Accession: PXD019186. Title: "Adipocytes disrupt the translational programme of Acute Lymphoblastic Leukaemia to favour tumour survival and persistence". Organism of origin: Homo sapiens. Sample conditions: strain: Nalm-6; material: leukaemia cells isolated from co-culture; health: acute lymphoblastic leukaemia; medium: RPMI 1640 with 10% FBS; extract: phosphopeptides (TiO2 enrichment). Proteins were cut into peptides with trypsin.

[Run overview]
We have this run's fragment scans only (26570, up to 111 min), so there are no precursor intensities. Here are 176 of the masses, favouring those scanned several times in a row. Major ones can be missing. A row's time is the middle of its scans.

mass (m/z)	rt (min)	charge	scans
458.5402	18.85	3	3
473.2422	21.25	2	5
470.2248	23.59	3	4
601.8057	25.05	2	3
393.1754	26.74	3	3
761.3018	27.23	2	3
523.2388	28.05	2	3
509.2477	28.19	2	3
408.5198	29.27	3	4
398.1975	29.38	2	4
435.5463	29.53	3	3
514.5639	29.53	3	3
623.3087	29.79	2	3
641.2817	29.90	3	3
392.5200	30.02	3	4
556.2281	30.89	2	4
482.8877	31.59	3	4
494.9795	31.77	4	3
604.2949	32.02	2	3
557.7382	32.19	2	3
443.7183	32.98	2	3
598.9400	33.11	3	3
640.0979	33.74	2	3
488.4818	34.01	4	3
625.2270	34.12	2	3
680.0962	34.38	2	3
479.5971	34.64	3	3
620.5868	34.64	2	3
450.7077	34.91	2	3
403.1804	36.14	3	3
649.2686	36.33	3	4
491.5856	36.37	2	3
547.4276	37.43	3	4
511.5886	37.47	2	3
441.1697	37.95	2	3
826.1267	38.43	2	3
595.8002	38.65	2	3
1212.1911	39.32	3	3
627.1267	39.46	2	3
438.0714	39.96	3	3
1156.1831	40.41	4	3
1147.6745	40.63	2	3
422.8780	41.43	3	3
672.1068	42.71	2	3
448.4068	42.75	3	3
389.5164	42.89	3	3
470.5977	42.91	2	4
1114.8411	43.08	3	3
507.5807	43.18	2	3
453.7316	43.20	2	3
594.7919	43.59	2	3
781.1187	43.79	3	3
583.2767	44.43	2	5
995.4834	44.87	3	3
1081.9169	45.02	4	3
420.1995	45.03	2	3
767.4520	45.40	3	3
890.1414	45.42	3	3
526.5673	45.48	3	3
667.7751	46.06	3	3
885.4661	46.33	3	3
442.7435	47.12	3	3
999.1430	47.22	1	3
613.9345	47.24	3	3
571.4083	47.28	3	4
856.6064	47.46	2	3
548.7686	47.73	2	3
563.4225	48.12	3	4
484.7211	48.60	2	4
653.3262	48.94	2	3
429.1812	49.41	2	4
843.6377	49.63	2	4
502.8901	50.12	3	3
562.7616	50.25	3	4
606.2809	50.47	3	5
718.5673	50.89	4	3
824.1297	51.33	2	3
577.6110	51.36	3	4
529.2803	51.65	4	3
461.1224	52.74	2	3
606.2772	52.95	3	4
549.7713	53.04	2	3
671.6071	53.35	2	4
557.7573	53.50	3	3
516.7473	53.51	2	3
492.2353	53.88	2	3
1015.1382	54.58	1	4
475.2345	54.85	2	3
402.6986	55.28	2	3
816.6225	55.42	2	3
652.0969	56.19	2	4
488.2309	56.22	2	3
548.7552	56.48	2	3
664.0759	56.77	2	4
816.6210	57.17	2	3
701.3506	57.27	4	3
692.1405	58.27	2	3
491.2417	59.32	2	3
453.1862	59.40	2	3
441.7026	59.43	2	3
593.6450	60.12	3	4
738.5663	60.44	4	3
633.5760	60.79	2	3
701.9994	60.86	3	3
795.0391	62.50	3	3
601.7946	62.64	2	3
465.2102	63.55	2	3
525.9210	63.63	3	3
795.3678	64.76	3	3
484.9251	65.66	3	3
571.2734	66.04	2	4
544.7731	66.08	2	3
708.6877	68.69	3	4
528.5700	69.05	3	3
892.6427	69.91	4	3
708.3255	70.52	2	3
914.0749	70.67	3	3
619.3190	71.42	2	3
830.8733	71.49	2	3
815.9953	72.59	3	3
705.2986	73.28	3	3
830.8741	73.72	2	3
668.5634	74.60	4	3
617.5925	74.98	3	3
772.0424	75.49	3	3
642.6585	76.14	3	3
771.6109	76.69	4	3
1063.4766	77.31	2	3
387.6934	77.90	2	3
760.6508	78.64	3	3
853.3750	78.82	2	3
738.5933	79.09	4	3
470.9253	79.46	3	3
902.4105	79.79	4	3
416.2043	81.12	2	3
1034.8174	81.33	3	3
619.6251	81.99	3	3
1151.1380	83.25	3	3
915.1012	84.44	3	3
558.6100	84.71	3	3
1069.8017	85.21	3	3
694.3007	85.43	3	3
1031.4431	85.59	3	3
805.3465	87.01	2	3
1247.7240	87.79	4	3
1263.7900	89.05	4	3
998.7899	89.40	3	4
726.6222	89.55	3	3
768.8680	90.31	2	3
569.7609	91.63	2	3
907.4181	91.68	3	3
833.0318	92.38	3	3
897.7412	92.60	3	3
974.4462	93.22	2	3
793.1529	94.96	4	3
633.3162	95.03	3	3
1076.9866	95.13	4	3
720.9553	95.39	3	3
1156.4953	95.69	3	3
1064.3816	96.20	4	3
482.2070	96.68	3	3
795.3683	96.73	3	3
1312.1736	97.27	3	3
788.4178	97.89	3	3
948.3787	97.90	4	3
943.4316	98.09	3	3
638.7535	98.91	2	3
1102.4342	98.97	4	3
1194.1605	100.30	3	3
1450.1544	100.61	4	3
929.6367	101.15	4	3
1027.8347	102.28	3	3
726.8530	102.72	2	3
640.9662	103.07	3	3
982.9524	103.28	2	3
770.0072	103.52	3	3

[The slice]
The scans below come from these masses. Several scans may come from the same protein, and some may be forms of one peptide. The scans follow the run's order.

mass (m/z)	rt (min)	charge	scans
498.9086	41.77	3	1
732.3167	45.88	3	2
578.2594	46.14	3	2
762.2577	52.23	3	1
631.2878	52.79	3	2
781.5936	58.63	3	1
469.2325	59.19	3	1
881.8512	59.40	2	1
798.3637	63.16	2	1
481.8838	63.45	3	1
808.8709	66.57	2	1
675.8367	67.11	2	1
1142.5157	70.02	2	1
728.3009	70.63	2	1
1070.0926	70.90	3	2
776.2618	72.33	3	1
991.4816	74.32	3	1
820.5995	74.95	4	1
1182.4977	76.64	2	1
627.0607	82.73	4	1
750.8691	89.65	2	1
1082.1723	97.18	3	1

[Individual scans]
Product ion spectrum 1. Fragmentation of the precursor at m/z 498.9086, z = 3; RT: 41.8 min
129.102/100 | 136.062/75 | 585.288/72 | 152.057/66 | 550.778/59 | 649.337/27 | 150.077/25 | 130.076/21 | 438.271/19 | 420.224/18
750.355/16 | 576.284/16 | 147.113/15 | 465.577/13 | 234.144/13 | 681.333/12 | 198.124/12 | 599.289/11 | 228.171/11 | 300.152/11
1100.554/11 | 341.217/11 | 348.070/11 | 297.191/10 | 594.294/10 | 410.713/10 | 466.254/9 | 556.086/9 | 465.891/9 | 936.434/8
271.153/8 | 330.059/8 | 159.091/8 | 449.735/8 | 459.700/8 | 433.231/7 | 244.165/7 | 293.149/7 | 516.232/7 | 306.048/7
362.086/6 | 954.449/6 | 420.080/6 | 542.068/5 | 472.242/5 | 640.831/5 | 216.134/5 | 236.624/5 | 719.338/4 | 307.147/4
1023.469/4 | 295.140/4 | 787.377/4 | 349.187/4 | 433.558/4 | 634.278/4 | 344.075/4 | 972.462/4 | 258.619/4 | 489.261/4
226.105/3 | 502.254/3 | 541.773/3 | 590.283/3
Matches:
1. VKS(ph)PQRPSDWSK (firm)
Fragment annotation:
129.102 y1-H2O
147.113 y1
159.091 immonium W
216.134 y2-H2O
228.171 b2
234.144 y2
297.191 b3-H3PO4
420.224 y3
466.254 precursor-H3PO4+++
489.261 b9-H3PO4++
502.254 y8++
541.773 y9-H2O++
550.778 y9++
585.288 y10-H3PO4++
634.278 y10++
649.337 y11-H3PO4++
681.333 internal PQRPSD
719.338 y6
1100.554 y9

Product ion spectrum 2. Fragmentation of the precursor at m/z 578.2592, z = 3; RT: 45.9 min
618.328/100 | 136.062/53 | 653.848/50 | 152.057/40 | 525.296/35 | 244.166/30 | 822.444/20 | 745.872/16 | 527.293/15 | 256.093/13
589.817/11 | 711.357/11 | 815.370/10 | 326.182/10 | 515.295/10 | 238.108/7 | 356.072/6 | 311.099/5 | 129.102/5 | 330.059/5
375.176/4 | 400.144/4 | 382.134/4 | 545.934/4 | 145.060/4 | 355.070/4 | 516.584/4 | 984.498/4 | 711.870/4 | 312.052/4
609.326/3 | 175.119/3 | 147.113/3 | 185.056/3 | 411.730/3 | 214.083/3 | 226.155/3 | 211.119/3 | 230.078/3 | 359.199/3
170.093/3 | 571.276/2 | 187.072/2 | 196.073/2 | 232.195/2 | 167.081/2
Matches:
1. SGS(ph)DAGEARPPTPASPR (firm)
Fragment annotation:
145.060 b2
175.119 y1
187.072 internal DA
214.083 b3-H3PO4
400.144 b5-H3PO4
411.730 y8++
525.296 y10++
527.293 y5
589.817 y11++
609.326 y12-H2O++
618.328 y12++
653.848 y13++
711.357 y14++
745.872 y15-H3PO4++
822.444 y8

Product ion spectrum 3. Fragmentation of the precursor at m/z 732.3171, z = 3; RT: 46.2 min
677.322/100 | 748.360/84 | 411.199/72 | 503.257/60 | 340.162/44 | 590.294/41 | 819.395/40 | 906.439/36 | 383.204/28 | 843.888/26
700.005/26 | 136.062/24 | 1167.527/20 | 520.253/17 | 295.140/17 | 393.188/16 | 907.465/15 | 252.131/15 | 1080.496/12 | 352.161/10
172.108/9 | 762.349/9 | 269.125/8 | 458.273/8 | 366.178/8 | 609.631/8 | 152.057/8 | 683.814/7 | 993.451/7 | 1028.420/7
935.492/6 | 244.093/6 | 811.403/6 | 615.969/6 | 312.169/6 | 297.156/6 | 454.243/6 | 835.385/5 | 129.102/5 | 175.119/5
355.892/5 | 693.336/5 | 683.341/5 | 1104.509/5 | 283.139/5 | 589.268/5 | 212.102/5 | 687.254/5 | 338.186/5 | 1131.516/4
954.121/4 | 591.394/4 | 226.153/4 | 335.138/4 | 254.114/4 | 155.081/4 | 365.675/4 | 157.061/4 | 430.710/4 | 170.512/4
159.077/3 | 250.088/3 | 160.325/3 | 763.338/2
Matches:
1. GGPGAAPGGAS(ph)PASSSSAASSPSSGR (firm)
Fragment annotation:
155.081 internal GP
159.077 internal AS
175.119 y1
212.102 b3
252.131 y5++
269.125 b4
283.139 internal GPGA
297.156 internal PGAA
312.169 a5
340.162 b5
365.675 y8-H2O++
383.204 a6
393.188 b6-H2O
411.199 b6
503.257 y5
590.294 y6
677.322 y7
693.336 b10
748.360 y8
762.349 b11-H3PO4
819.395 y9
843.888 y20-H3PO4++
906.439 y10
993.451 y11
1028.420 b13
1080.496 y12
1104.509 b15-H3PO4
1167.527 y13

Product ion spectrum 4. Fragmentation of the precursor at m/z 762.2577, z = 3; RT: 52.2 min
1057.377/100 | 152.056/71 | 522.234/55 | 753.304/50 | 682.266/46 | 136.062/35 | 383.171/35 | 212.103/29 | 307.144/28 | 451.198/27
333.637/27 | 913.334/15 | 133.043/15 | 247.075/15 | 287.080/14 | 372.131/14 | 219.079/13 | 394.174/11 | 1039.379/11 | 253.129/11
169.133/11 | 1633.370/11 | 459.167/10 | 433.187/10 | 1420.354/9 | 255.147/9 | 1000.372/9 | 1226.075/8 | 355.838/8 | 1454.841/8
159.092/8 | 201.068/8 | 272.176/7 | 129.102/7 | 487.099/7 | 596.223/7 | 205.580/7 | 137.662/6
Matches:
1. MDPNC(cam)SC(cam)S(ph)PVGSC(cam)AC(cam)AGSC(cam)K (fair)
2. MDPNC(cam)S(ph)C(cam)SPVGSC(cam)AC(cam)AGSC(cam)K (speculative)
Localization is not certain.
Fragment annotation under the best match:
129.102 y1-H2O
133.043 immonium C(cam)
212.103 internal PN
219.079 a2
247.075 b2
307.144 y2
372.131 internal PNC(cam)
394.174 y3
433.187 y4-H2O
451.198 y4
459.167 internal PNC(cam)S
522.234 y5
682.266 y6
753.304 y7
913.334 y8
1000.372 y9
1039.379 y10-H2O

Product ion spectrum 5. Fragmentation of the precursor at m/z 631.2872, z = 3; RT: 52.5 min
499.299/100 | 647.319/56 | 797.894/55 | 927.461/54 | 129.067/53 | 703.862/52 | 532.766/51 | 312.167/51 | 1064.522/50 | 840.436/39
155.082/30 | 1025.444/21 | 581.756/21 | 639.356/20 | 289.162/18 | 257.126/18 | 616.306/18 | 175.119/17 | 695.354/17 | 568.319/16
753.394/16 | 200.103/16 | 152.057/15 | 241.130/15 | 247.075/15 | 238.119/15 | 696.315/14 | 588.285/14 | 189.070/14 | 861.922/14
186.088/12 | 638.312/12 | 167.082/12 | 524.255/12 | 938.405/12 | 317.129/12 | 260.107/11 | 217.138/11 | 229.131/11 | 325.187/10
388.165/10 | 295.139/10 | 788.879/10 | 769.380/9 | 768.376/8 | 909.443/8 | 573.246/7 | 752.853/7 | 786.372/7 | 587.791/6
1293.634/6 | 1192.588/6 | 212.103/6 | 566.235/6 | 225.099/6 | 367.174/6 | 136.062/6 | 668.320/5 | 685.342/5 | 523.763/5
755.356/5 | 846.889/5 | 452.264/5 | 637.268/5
Matches:
1. AGAGMITQHSSNAS(ph)PINR (firm)
Fragment annotation:
129.067 b2
175.119 y1
186.088 internal NA
189.070 internal GM
200.103 b3
225.099 internal HS
229.131 a4
257.126 b4
260.107 internal AGM
289.162 y2
317.129 internal GAGM
325.187 internal PIN
367.174 internal TQH
388.165 b5
499.299 y4
532.766 y10-H3PO4++
568.319 y5-H3PO4
573.246 y10-NH3++
581.756 y10++
637.268 y11-NH3++
639.356 y6-H3PO4
647.319 y12-H3PO4++
696.315 y12++
703.862 y13-H3PO4++
752.853 y13++
753.394 y7-H3PO4
769.380 y14-H3PO4++
797.894 y15-H3PO4++
840.436 y8-H3PO4
846.889 y15++
861.922 y17-H3PO4++
927.461 y9-H3PO4
938.405 y8
1025.444 y9
1064.522 y10-H3PO4
1192.588 y11-H3PO4
1293.634 y12-H3PO4

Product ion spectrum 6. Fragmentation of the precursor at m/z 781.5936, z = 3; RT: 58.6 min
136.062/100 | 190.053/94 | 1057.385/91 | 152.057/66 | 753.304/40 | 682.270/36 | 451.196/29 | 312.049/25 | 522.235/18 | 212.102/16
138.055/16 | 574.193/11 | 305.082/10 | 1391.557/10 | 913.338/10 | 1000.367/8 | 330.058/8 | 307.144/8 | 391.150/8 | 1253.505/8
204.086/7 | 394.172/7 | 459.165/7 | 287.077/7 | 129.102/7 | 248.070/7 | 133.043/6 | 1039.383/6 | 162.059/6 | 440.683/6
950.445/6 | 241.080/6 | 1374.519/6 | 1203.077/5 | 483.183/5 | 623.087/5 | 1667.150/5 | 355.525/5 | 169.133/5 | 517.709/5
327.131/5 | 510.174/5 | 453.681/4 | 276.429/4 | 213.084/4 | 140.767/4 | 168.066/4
Matches:
1. (ac)-M(ox)DPNC(cam)SC(cam)S(ph)PVGSC(cam)AC(cam)AGSC(cam)K (fair)
2. (ac)-M(ox)DPNC(cam)S(ph)C(cam)SPVGSC(cam)AC(cam)AGSC(cam)K (speculative)
Localization is not certain.
Fragment annotation under the best match:
129.102 y1-H2O
133.043 immonium C(cam)
162.059 a1
190.053 b1
212.102 internal PN
241.080 b2-CH4SO
248.070 internal C(cam)S
305.082 b2
307.144 y2
327.131 internal DPN
394.172 y3
451.196 y4
459.165 internal PNC(cam)S
522.235 y5
682.270 y6
753.304 y7
913.338 y8
1000.367 y9
1039.383 y10-H2O
1057.385 y10
1253.505 y12

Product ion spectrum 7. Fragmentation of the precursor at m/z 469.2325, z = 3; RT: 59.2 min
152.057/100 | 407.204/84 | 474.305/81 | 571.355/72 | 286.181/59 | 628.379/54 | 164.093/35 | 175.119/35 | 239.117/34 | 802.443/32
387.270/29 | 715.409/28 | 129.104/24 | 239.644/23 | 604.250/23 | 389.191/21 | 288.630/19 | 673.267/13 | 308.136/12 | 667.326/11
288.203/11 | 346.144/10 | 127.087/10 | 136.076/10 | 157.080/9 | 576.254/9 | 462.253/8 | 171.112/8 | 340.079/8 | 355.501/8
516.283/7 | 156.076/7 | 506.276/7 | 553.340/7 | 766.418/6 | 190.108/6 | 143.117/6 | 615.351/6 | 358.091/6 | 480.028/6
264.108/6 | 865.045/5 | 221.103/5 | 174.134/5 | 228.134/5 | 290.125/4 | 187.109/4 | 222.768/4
Matches:
1. HTS(ph)VVSSGPSVLR (good)
2. HT(ph)SVVSSGPSVLR (speculative)
Localization is not certain.
Fragment annotation under the best match:
175.119 y1
187.109 internal VS
221.103 b2-H2O
239.117 b2
286.181 y5++
288.203 y2
308.136 b3-H3PO4
346.144 b6++
387.270 y3
407.204 b4-H3PO4
474.305 y4
506.276 b5-H3PO4
553.340 y5-H2O
571.355 y5
576.254 a5
604.250 b5
628.379 y6
673.267 b6-H2O
715.409 y7
802.443 y8

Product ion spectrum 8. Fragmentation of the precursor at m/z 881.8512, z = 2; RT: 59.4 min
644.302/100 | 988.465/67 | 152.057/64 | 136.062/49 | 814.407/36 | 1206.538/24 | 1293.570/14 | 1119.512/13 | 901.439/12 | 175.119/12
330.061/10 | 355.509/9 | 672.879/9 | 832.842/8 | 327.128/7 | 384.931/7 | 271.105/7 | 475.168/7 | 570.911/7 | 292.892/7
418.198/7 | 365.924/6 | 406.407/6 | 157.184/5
Matches:
1. S(ph)NSTSSMSSGLPEQDR (tentative)
2. SNS(ph)TSSMSSGLPEQDR (speculative)
3. SNST(ph)SSMSSGLPEQDR (speculative)
Localization is not certain.
Fragment annotation under the best match:
175.119 y1
271.105 b3-H3PO4
418.198 y3
644.302 y5
814.407 y7
901.439 y8
988.465 y9
1119.512 y10
1206.538 y11
1293.570 y12

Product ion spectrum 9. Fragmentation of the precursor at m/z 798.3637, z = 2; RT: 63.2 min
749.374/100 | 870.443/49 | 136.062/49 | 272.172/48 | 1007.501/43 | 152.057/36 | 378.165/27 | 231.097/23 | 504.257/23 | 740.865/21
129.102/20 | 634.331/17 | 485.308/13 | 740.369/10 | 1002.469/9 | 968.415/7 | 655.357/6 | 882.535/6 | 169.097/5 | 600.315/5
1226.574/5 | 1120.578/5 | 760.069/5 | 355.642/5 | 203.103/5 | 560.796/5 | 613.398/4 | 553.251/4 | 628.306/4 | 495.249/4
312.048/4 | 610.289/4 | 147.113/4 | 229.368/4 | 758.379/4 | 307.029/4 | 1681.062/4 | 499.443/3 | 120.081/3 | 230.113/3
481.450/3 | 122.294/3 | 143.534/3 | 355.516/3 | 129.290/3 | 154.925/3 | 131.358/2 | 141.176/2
Matches:
1. TEFLHSQNSLS(ph)PR (good)
2. TEFLHSQNS(ph)LSPR (speculative)
Localization is not certain.
Fragment annotation under the best match:
120.081 immonium F
203.103 a2
231.097 b2
272.172 y2
378.165 b3
504.257 y9-H3PO4++
560.796 y10-H3PO4++
600.315 a5
628.306 b5
634.331 y11-H3PO4++
655.357 y6-H3PO4
749.374 precursor-H3PO4++
870.443 y8-H3PO4
968.415 y8
1007.501 y9-H3PO4
1120.578 y10-H3PO4
1226.574 b11-H3PO4

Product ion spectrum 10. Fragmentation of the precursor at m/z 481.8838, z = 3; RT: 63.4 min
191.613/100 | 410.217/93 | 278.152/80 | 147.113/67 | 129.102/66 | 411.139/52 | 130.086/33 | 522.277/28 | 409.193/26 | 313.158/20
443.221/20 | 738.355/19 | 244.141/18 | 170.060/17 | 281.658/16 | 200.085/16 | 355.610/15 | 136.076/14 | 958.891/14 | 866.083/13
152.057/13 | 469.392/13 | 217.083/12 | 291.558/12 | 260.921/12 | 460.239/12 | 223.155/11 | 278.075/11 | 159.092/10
Matches:
1. SRS(ph)PPTSELMMK (good)
Fragment annotation:
129.102 y1-H2O
130.086 y1-NH3
147.113 y1
217.083 internal SE
244.141 b2
278.152 y2
313.158 b3-H3PO4
409.193 y3
410.217 b4-H3PO4
411.139 b3
522.277 y4
738.355 y6

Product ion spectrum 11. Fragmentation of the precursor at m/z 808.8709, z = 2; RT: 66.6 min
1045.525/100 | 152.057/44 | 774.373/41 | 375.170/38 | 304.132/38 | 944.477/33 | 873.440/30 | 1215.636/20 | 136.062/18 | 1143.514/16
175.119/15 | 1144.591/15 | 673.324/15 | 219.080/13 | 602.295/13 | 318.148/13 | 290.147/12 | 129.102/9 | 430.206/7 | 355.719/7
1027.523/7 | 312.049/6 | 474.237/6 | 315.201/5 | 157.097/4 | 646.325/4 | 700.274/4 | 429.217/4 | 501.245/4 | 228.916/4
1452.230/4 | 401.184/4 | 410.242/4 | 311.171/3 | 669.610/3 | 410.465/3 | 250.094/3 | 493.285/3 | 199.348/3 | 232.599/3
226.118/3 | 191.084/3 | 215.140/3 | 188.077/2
Matches:
1. GVM(ox)AVTAVTATAAS(ph)DR (firm)
Fragment annotation:
129.102 a2
157.097 b2
175.119 y1
191.084 internal M(ox)A-CO
219.080 internal M(ox)A
290.147 y2
304.132 b3
311.171 b4-CH4SO
318.148 internal VM(ox)A
375.170 b4
410.242 b5-CH4SO
430.206 y4-H3PO4
474.237 b5
501.245 y5-H3PO4
602.295 y6-H3PO4
646.325 b7
673.324 y7-H3PO4
700.274 y6
774.373 y8-H3PO4
873.440 y9-H3PO4
944.477 y10-H3PO4
1045.525 y11-H3PO4
1143.514 y11
1144.591 y12-H3PO4
1215.636 y13-H3PO4

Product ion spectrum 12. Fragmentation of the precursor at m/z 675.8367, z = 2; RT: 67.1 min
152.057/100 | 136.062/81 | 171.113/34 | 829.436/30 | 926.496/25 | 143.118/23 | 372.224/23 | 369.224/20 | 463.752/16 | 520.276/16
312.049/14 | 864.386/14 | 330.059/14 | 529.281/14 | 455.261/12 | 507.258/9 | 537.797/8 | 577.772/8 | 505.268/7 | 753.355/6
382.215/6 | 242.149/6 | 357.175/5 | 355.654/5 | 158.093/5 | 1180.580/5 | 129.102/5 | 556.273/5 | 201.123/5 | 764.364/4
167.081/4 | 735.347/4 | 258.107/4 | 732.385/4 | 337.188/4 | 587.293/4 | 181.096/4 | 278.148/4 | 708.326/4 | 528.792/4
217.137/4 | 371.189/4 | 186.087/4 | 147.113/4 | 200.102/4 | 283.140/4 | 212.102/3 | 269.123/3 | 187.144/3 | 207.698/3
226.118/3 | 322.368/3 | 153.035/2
Matches:
1. VAADLQLST(ph)PQK (good)
Fragment annotation:
129.102 y1-H2O
143.118 a2
147.113 y1
171.113 b2
242.149 b3
258.107 internal AAD
357.175 b4
371.189 internal AADL
372.224 y3
455.261 y4-H3PO4
735.347 y6-H2O
753.355 y6
864.386 y7-NH3

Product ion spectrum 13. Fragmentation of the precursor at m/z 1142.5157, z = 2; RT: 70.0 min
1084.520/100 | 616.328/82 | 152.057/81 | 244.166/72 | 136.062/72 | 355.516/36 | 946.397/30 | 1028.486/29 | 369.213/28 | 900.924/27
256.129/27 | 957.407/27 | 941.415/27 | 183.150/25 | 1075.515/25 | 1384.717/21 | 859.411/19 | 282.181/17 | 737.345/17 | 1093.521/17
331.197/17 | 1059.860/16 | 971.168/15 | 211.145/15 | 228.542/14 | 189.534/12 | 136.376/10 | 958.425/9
Matches:
1. LPASPSGSEDLSSVSSS(ph)PTSSPK (fair)
2. LPASPSGSEDLSSVS(ph)SSPTSSPK (speculative)
3. LPASPSGSEDLSSVSS(ph)SPTSSPK (speculative)
Localization is not certain.
Fragment annotation under the best match:
183.150 a2
211.145 b2
244.166 y2
256.129 internal PAS
282.181 b3
331.197 y3
369.213 b4
616.328 y6
859.411 y9-H3PO4
941.415 b10
957.407 y9
958.425 y19++
1093.521 precursor-H3PO4++

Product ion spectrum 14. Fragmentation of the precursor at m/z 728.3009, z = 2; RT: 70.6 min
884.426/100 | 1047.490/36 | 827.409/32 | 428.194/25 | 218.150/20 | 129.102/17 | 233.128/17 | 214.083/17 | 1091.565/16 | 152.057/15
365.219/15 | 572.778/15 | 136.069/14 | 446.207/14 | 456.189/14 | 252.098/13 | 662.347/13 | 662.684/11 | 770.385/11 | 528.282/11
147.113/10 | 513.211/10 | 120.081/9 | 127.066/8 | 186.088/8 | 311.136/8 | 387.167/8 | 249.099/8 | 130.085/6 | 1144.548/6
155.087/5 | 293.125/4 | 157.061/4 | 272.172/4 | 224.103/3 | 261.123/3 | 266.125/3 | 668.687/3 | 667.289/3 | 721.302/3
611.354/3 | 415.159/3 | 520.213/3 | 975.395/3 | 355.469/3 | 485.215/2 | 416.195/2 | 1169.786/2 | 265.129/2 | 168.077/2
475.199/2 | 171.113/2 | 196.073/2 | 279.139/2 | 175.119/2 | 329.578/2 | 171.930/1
Matches:
1. SS(ph)GPYGGGGQYFAK (fair)
2. S(ph)SGPYGGGGQYFAK (speculative)
Localization is not certain.
Fragment annotation under the best match:
120.081 immonium F
129.102 y1-H2O
130.085 y1-NH3
147.113 y1
157.061 b2-H3PO4
186.088 internal GQ
214.083 b3-H3PO4
218.150 y2
233.128 internal PY-CO
261.123 internal PY
311.136 b4-H3PO4
365.219 y3
528.282 y4
572.778 y11++
770.385 y7
827.409 y8
884.426 y9
1047.490 y10
1144.548 y11

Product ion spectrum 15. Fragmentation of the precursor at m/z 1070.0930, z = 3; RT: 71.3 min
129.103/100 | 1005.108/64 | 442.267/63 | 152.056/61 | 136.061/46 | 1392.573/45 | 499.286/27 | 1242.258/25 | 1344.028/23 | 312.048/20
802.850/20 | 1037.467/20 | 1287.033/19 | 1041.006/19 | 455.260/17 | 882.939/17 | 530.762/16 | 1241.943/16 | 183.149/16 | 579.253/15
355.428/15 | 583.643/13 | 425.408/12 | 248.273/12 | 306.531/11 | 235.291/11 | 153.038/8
Matches:
1. KVVDYS(ph)QFQESDDADEDYGRDS(ph)GPPTK (speculative)
2. KVVDYSQFQES(ph)DDADEDYGRDS(ph)GPPTK (speculative)
3. KVVDY(ph)SQFQESDDADEDYGRDS(ph)GPPTK (speculative)
Localization is not certain.
Fragment annotation under the best match:
129.103 y1-H2O
442.267 b4
499.286 y5
579.253 y10++
802.850 y15-H3PO4++

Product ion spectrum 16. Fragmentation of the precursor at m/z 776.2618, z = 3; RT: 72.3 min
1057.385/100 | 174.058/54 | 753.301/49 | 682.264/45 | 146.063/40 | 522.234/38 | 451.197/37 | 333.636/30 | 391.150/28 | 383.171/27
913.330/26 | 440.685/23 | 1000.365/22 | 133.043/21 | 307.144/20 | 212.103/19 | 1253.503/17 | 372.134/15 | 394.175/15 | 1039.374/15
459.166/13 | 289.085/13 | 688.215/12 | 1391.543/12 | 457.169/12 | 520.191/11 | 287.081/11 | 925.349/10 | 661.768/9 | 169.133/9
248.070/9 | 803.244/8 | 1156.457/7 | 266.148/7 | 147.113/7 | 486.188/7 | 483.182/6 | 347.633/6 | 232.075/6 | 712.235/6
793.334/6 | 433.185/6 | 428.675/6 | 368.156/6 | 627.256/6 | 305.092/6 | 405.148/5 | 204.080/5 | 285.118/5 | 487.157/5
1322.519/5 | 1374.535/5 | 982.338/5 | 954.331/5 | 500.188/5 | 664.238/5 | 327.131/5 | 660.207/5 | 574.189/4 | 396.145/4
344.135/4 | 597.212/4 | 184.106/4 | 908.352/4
Matches:
1. (ac)-MDPNC(cam)SC(cam)S(ph)PVGSC(cam)AC(cam)AGSC(cam)K (good)
Fragment annotation:
133.043 immonium C(cam)
146.063 a1
147.113 y1
174.058 b1
184.106 internal PN-CO
204.080 internal C(cam)A-CO
212.103 internal PN
232.075 internal C(cam)A
248.070 internal C(cam)S
287.081 internal GSC(cam)-H2O
289.085 b2
305.092 internal GSC(cam)
307.144 y2
327.131 internal DPN
372.134 internal PNC(cam)
394.175 y3
433.185 y4-H2O
451.197 y4
457.169 y8++
459.166 internal PNC(cam)S
487.157 internal DPNC(cam)
520.191 y10-H2O++
522.234 y5
627.256 y12++
660.207 b5
661.768 y13-H3PO4++
682.264 y6
753.301 y7
913.330 y8
1000.365 y9
1039.374 y10-H2O
1057.385 y10
1156.457 y11
1253.503 y12
1322.519 y13-H3PO4

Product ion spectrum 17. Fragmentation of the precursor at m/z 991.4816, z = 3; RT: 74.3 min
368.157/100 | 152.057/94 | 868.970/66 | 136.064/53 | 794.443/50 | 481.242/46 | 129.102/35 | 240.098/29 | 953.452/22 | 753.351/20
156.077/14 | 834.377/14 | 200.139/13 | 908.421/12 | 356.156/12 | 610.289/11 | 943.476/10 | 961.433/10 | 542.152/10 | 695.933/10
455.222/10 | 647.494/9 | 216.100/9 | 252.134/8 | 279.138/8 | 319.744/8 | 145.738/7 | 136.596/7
Matches:
1. (pyro)-QQQLEEEAAKPPEPEKPVS(ph)PPPVEQK (good)
Fragment annotation:
129.102 y1-H2O
200.139 internal AK
240.098 b2
368.157 b3
481.242 b4
610.289 b5
794.443 y7
868.970 y16-H3PO4++
961.433 y8

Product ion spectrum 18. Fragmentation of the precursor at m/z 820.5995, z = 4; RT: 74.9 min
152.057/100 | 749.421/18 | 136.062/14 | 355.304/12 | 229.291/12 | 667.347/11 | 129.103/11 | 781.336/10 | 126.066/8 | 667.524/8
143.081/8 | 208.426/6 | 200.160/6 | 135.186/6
Matches:
1. KKS(ph)GVSSDNEDDDDEEDGNYLHPSLFASK with an M+1 precursor (speculative)
2. KKSGVS(ph)SDNEDDDDEEDGNYLHPSLFASK with an M+1 precursor (speculative)
3. KKSGVSS(ph)DNEDDDDEEDGNYLHPSLFASK with an M+1 precursor (speculative)
4. KKSGVSSDNEDDDDEEDGNY(ph)LHPSLFASK with an M+1 precursor (speculative)
Localization is not certain.
Fragment annotation under the best match:
129.103 b2++
667.347 y12++
749.421 y7

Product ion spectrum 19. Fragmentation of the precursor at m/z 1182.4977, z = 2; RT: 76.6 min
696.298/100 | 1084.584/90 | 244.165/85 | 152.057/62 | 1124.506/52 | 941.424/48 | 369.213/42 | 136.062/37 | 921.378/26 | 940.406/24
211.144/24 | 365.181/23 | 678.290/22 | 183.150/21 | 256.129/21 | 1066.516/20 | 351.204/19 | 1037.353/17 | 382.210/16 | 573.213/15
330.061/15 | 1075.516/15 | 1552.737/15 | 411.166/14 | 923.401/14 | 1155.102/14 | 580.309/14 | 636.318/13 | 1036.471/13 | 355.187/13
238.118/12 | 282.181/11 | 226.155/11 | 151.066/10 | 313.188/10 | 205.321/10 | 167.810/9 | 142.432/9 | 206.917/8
Matches:
1. LPASPSGSEDLSSVSSS(ph)PTSS(ph)PK (tentative)
2. LPASPSGSEDLSSVS(ph)SSPTSS(ph)PK (speculative)
3. LPASPSGSEDLSSVSS(ph)SPTSS(ph)PK (speculative)
Localization is not certain.
Fragment annotation under the best match:
183.150 a2
211.144 b2
226.155 y2-H2O
238.118 internal PAS-H2O
244.165 y2
256.129 internal PAS
282.181 b3
313.188 y3-H3PO4
351.204 b4-H2O
369.213 b4
411.166 y3
573.213 internal PSGSED
678.290 y6-H2O
696.298 y6
923.401 b10-H2O
941.424 b10
1037.353 y9

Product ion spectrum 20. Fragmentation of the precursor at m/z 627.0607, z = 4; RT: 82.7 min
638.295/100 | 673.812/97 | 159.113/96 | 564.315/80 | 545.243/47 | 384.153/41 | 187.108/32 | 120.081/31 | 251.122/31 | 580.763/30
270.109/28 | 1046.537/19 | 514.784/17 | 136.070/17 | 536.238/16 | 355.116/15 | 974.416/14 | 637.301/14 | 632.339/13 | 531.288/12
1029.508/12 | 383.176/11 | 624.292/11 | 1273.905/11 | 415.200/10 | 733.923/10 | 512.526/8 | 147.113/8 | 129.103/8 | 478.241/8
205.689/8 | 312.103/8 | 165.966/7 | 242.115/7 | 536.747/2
Matches:
1. KPWTRYVDIALRTDM(ox)SDIT(ph)K (speculative)
2. KPWTRYVDIALRTDM(ox)S(ph)DITK (speculative)
3. KPWTRYVDIALRT(ph)DM(ox)SDITK (speculative)
Localization is not certain.
Fragment annotation under the best match:
129.103 y1-H2O
147.113 y1
270.109 y4-NH3++
638.295 y10++
673.812 y11++
1029.508 b8-NH3
1046.537 b8

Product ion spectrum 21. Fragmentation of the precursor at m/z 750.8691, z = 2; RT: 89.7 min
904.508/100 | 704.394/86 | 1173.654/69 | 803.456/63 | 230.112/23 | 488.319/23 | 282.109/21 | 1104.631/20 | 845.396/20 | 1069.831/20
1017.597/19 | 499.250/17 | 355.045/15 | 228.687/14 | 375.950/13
Matches:
1. TQS(ph)SLTVSEVLTR (good)
2. TQSS(ph)LTVSEVLTR (speculative)
Localization is not certain.
Fragment annotation under the best match:
230.112 b2
488.319 y4
499.250 b5-H3PO4
704.394 y6
803.456 y7
904.508 y8
1017.597 y9
1104.631 y10
1173.654 y11-H3PO4

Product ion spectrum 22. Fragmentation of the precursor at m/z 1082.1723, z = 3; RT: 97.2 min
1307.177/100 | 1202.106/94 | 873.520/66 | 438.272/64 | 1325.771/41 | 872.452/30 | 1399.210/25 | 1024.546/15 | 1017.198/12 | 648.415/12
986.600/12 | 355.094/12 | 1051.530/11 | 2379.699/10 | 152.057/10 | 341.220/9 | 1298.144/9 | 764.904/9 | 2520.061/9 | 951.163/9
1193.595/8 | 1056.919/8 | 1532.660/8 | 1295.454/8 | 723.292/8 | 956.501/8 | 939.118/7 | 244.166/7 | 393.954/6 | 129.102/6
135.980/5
Matches:
1. S(ph)LS(ph)PSPLGSSAASTALERPSFLSQTGHGVSR (tentative)
2. SLS(ph)PS(ph)PLGSSAASTALERPSFLSQTGHGVSR (speculative)
Localization is not certain.
Fragment annotation under the best match:
764.904 y14++
1193.595 y24-NH3++
1202.106 y24++
1298.144 y26-H2O++
1307.177 y26++
1399.210 y28++

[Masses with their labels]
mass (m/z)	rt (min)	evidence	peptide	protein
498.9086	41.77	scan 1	VKS(ph)PQRPSDWSK	RIF1
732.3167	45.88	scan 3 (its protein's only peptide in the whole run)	GGPGAAPGGAS(ph)PASSSSAASSPSSGR	KLF16 (rests on one peptide)
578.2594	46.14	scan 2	SGS(ph)DAGEARPPTPASPR	SIPA1
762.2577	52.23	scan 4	MDPNC(cam)SC(cam)S(ph)PVGSC(cam)AC(cam)AGSC(cam)K (site uncertain)	MT1X
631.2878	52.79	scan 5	AGAGMITQHSSNAS(ph)PINR	SLTM
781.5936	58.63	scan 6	(ac)-M(ox)DPNC(cam)SC(cam)S(ph)PVGSC(cam)AC(cam)AGSC(cam)K (site uncertain)	MT1X
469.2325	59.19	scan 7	HTS(ph)VVSSGPSVLR (site uncertain)	NCOR1
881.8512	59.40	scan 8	S(ph)NSTSSMSSGLPEQDR (site uncertain)	ABL2
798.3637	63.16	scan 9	TEFLHSQNSLS(ph)PR (site uncertain)	SIPA1
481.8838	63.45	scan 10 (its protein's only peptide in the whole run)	SRS(ph)PPTSELMMK	CPAP (rests on one peptide)
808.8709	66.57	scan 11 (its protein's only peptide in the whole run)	GVM(ox)AVTAVTATAAS(ph)DR	HDGFL2 (rests on one peptide)
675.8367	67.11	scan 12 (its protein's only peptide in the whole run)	VAADLQLST(ph)PQK	ZNF644 (rests on one peptide)
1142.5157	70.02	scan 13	LPASPSGSEDLSSVSSS(ph)PTSSPK (site uncertain)	KANSL3
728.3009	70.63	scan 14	SS(ph)GPYGGGGQYFAK (site uncertain)	HNRNPA1 (or a close relative)
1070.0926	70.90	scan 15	KVVDYS(ph)QFQESDDADEDYGRDS(ph)GPPTK (only a guess)	NUCKS1, if the peptide is right
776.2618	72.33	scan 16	(ac)-MDPNC(cam)SC(cam)S(ph)PVGSC(cam)AC(cam)AGSC(cam)K	MT1X
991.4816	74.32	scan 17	(pyro)-QQQLEEEAAKPPEPEKPVS(ph)PPPVEQK	NCOR1
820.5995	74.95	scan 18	KKS(ph)GVSSDNEDDDDEEDGNYLHPSLFASK with an M+1 precursor (only a guess)	SFSWAP, if the peptide is right
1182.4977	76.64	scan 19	LPASPSGSEDLSSVSSS(ph)PTSS(ph)PK (uncertain)	KANSL3, if the peptide is right
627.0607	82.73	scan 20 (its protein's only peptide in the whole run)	KPWTRYVDIALRTDM(ox)SDIT(ph)K (only a guess)	NAT8B, if the peptide is right (rests on one peptide)
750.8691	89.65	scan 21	TQS(ph)SLTVSEVLTR (site uncertain)	LUZP1
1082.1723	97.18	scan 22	S(ph)LS(ph)PSPLGSSAASTALERPSFLSQTGHGVSR (only a guess)	FCHO1, if the peptide is right

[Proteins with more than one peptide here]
- Scans 2 and 9: 2 peptides of Signal-induced proliferation-associated protein 1 (SIPA1, Q96FS4). These scans cover residues 53-69 and 829-841 of its 1042 residues.
- Scans 7 and 17: 2 peptides of Nuclear receptor corepressor 1 (NCOR1, O75376). These scans cover residues 206-231 and 1448-1460 of its 2440 residues.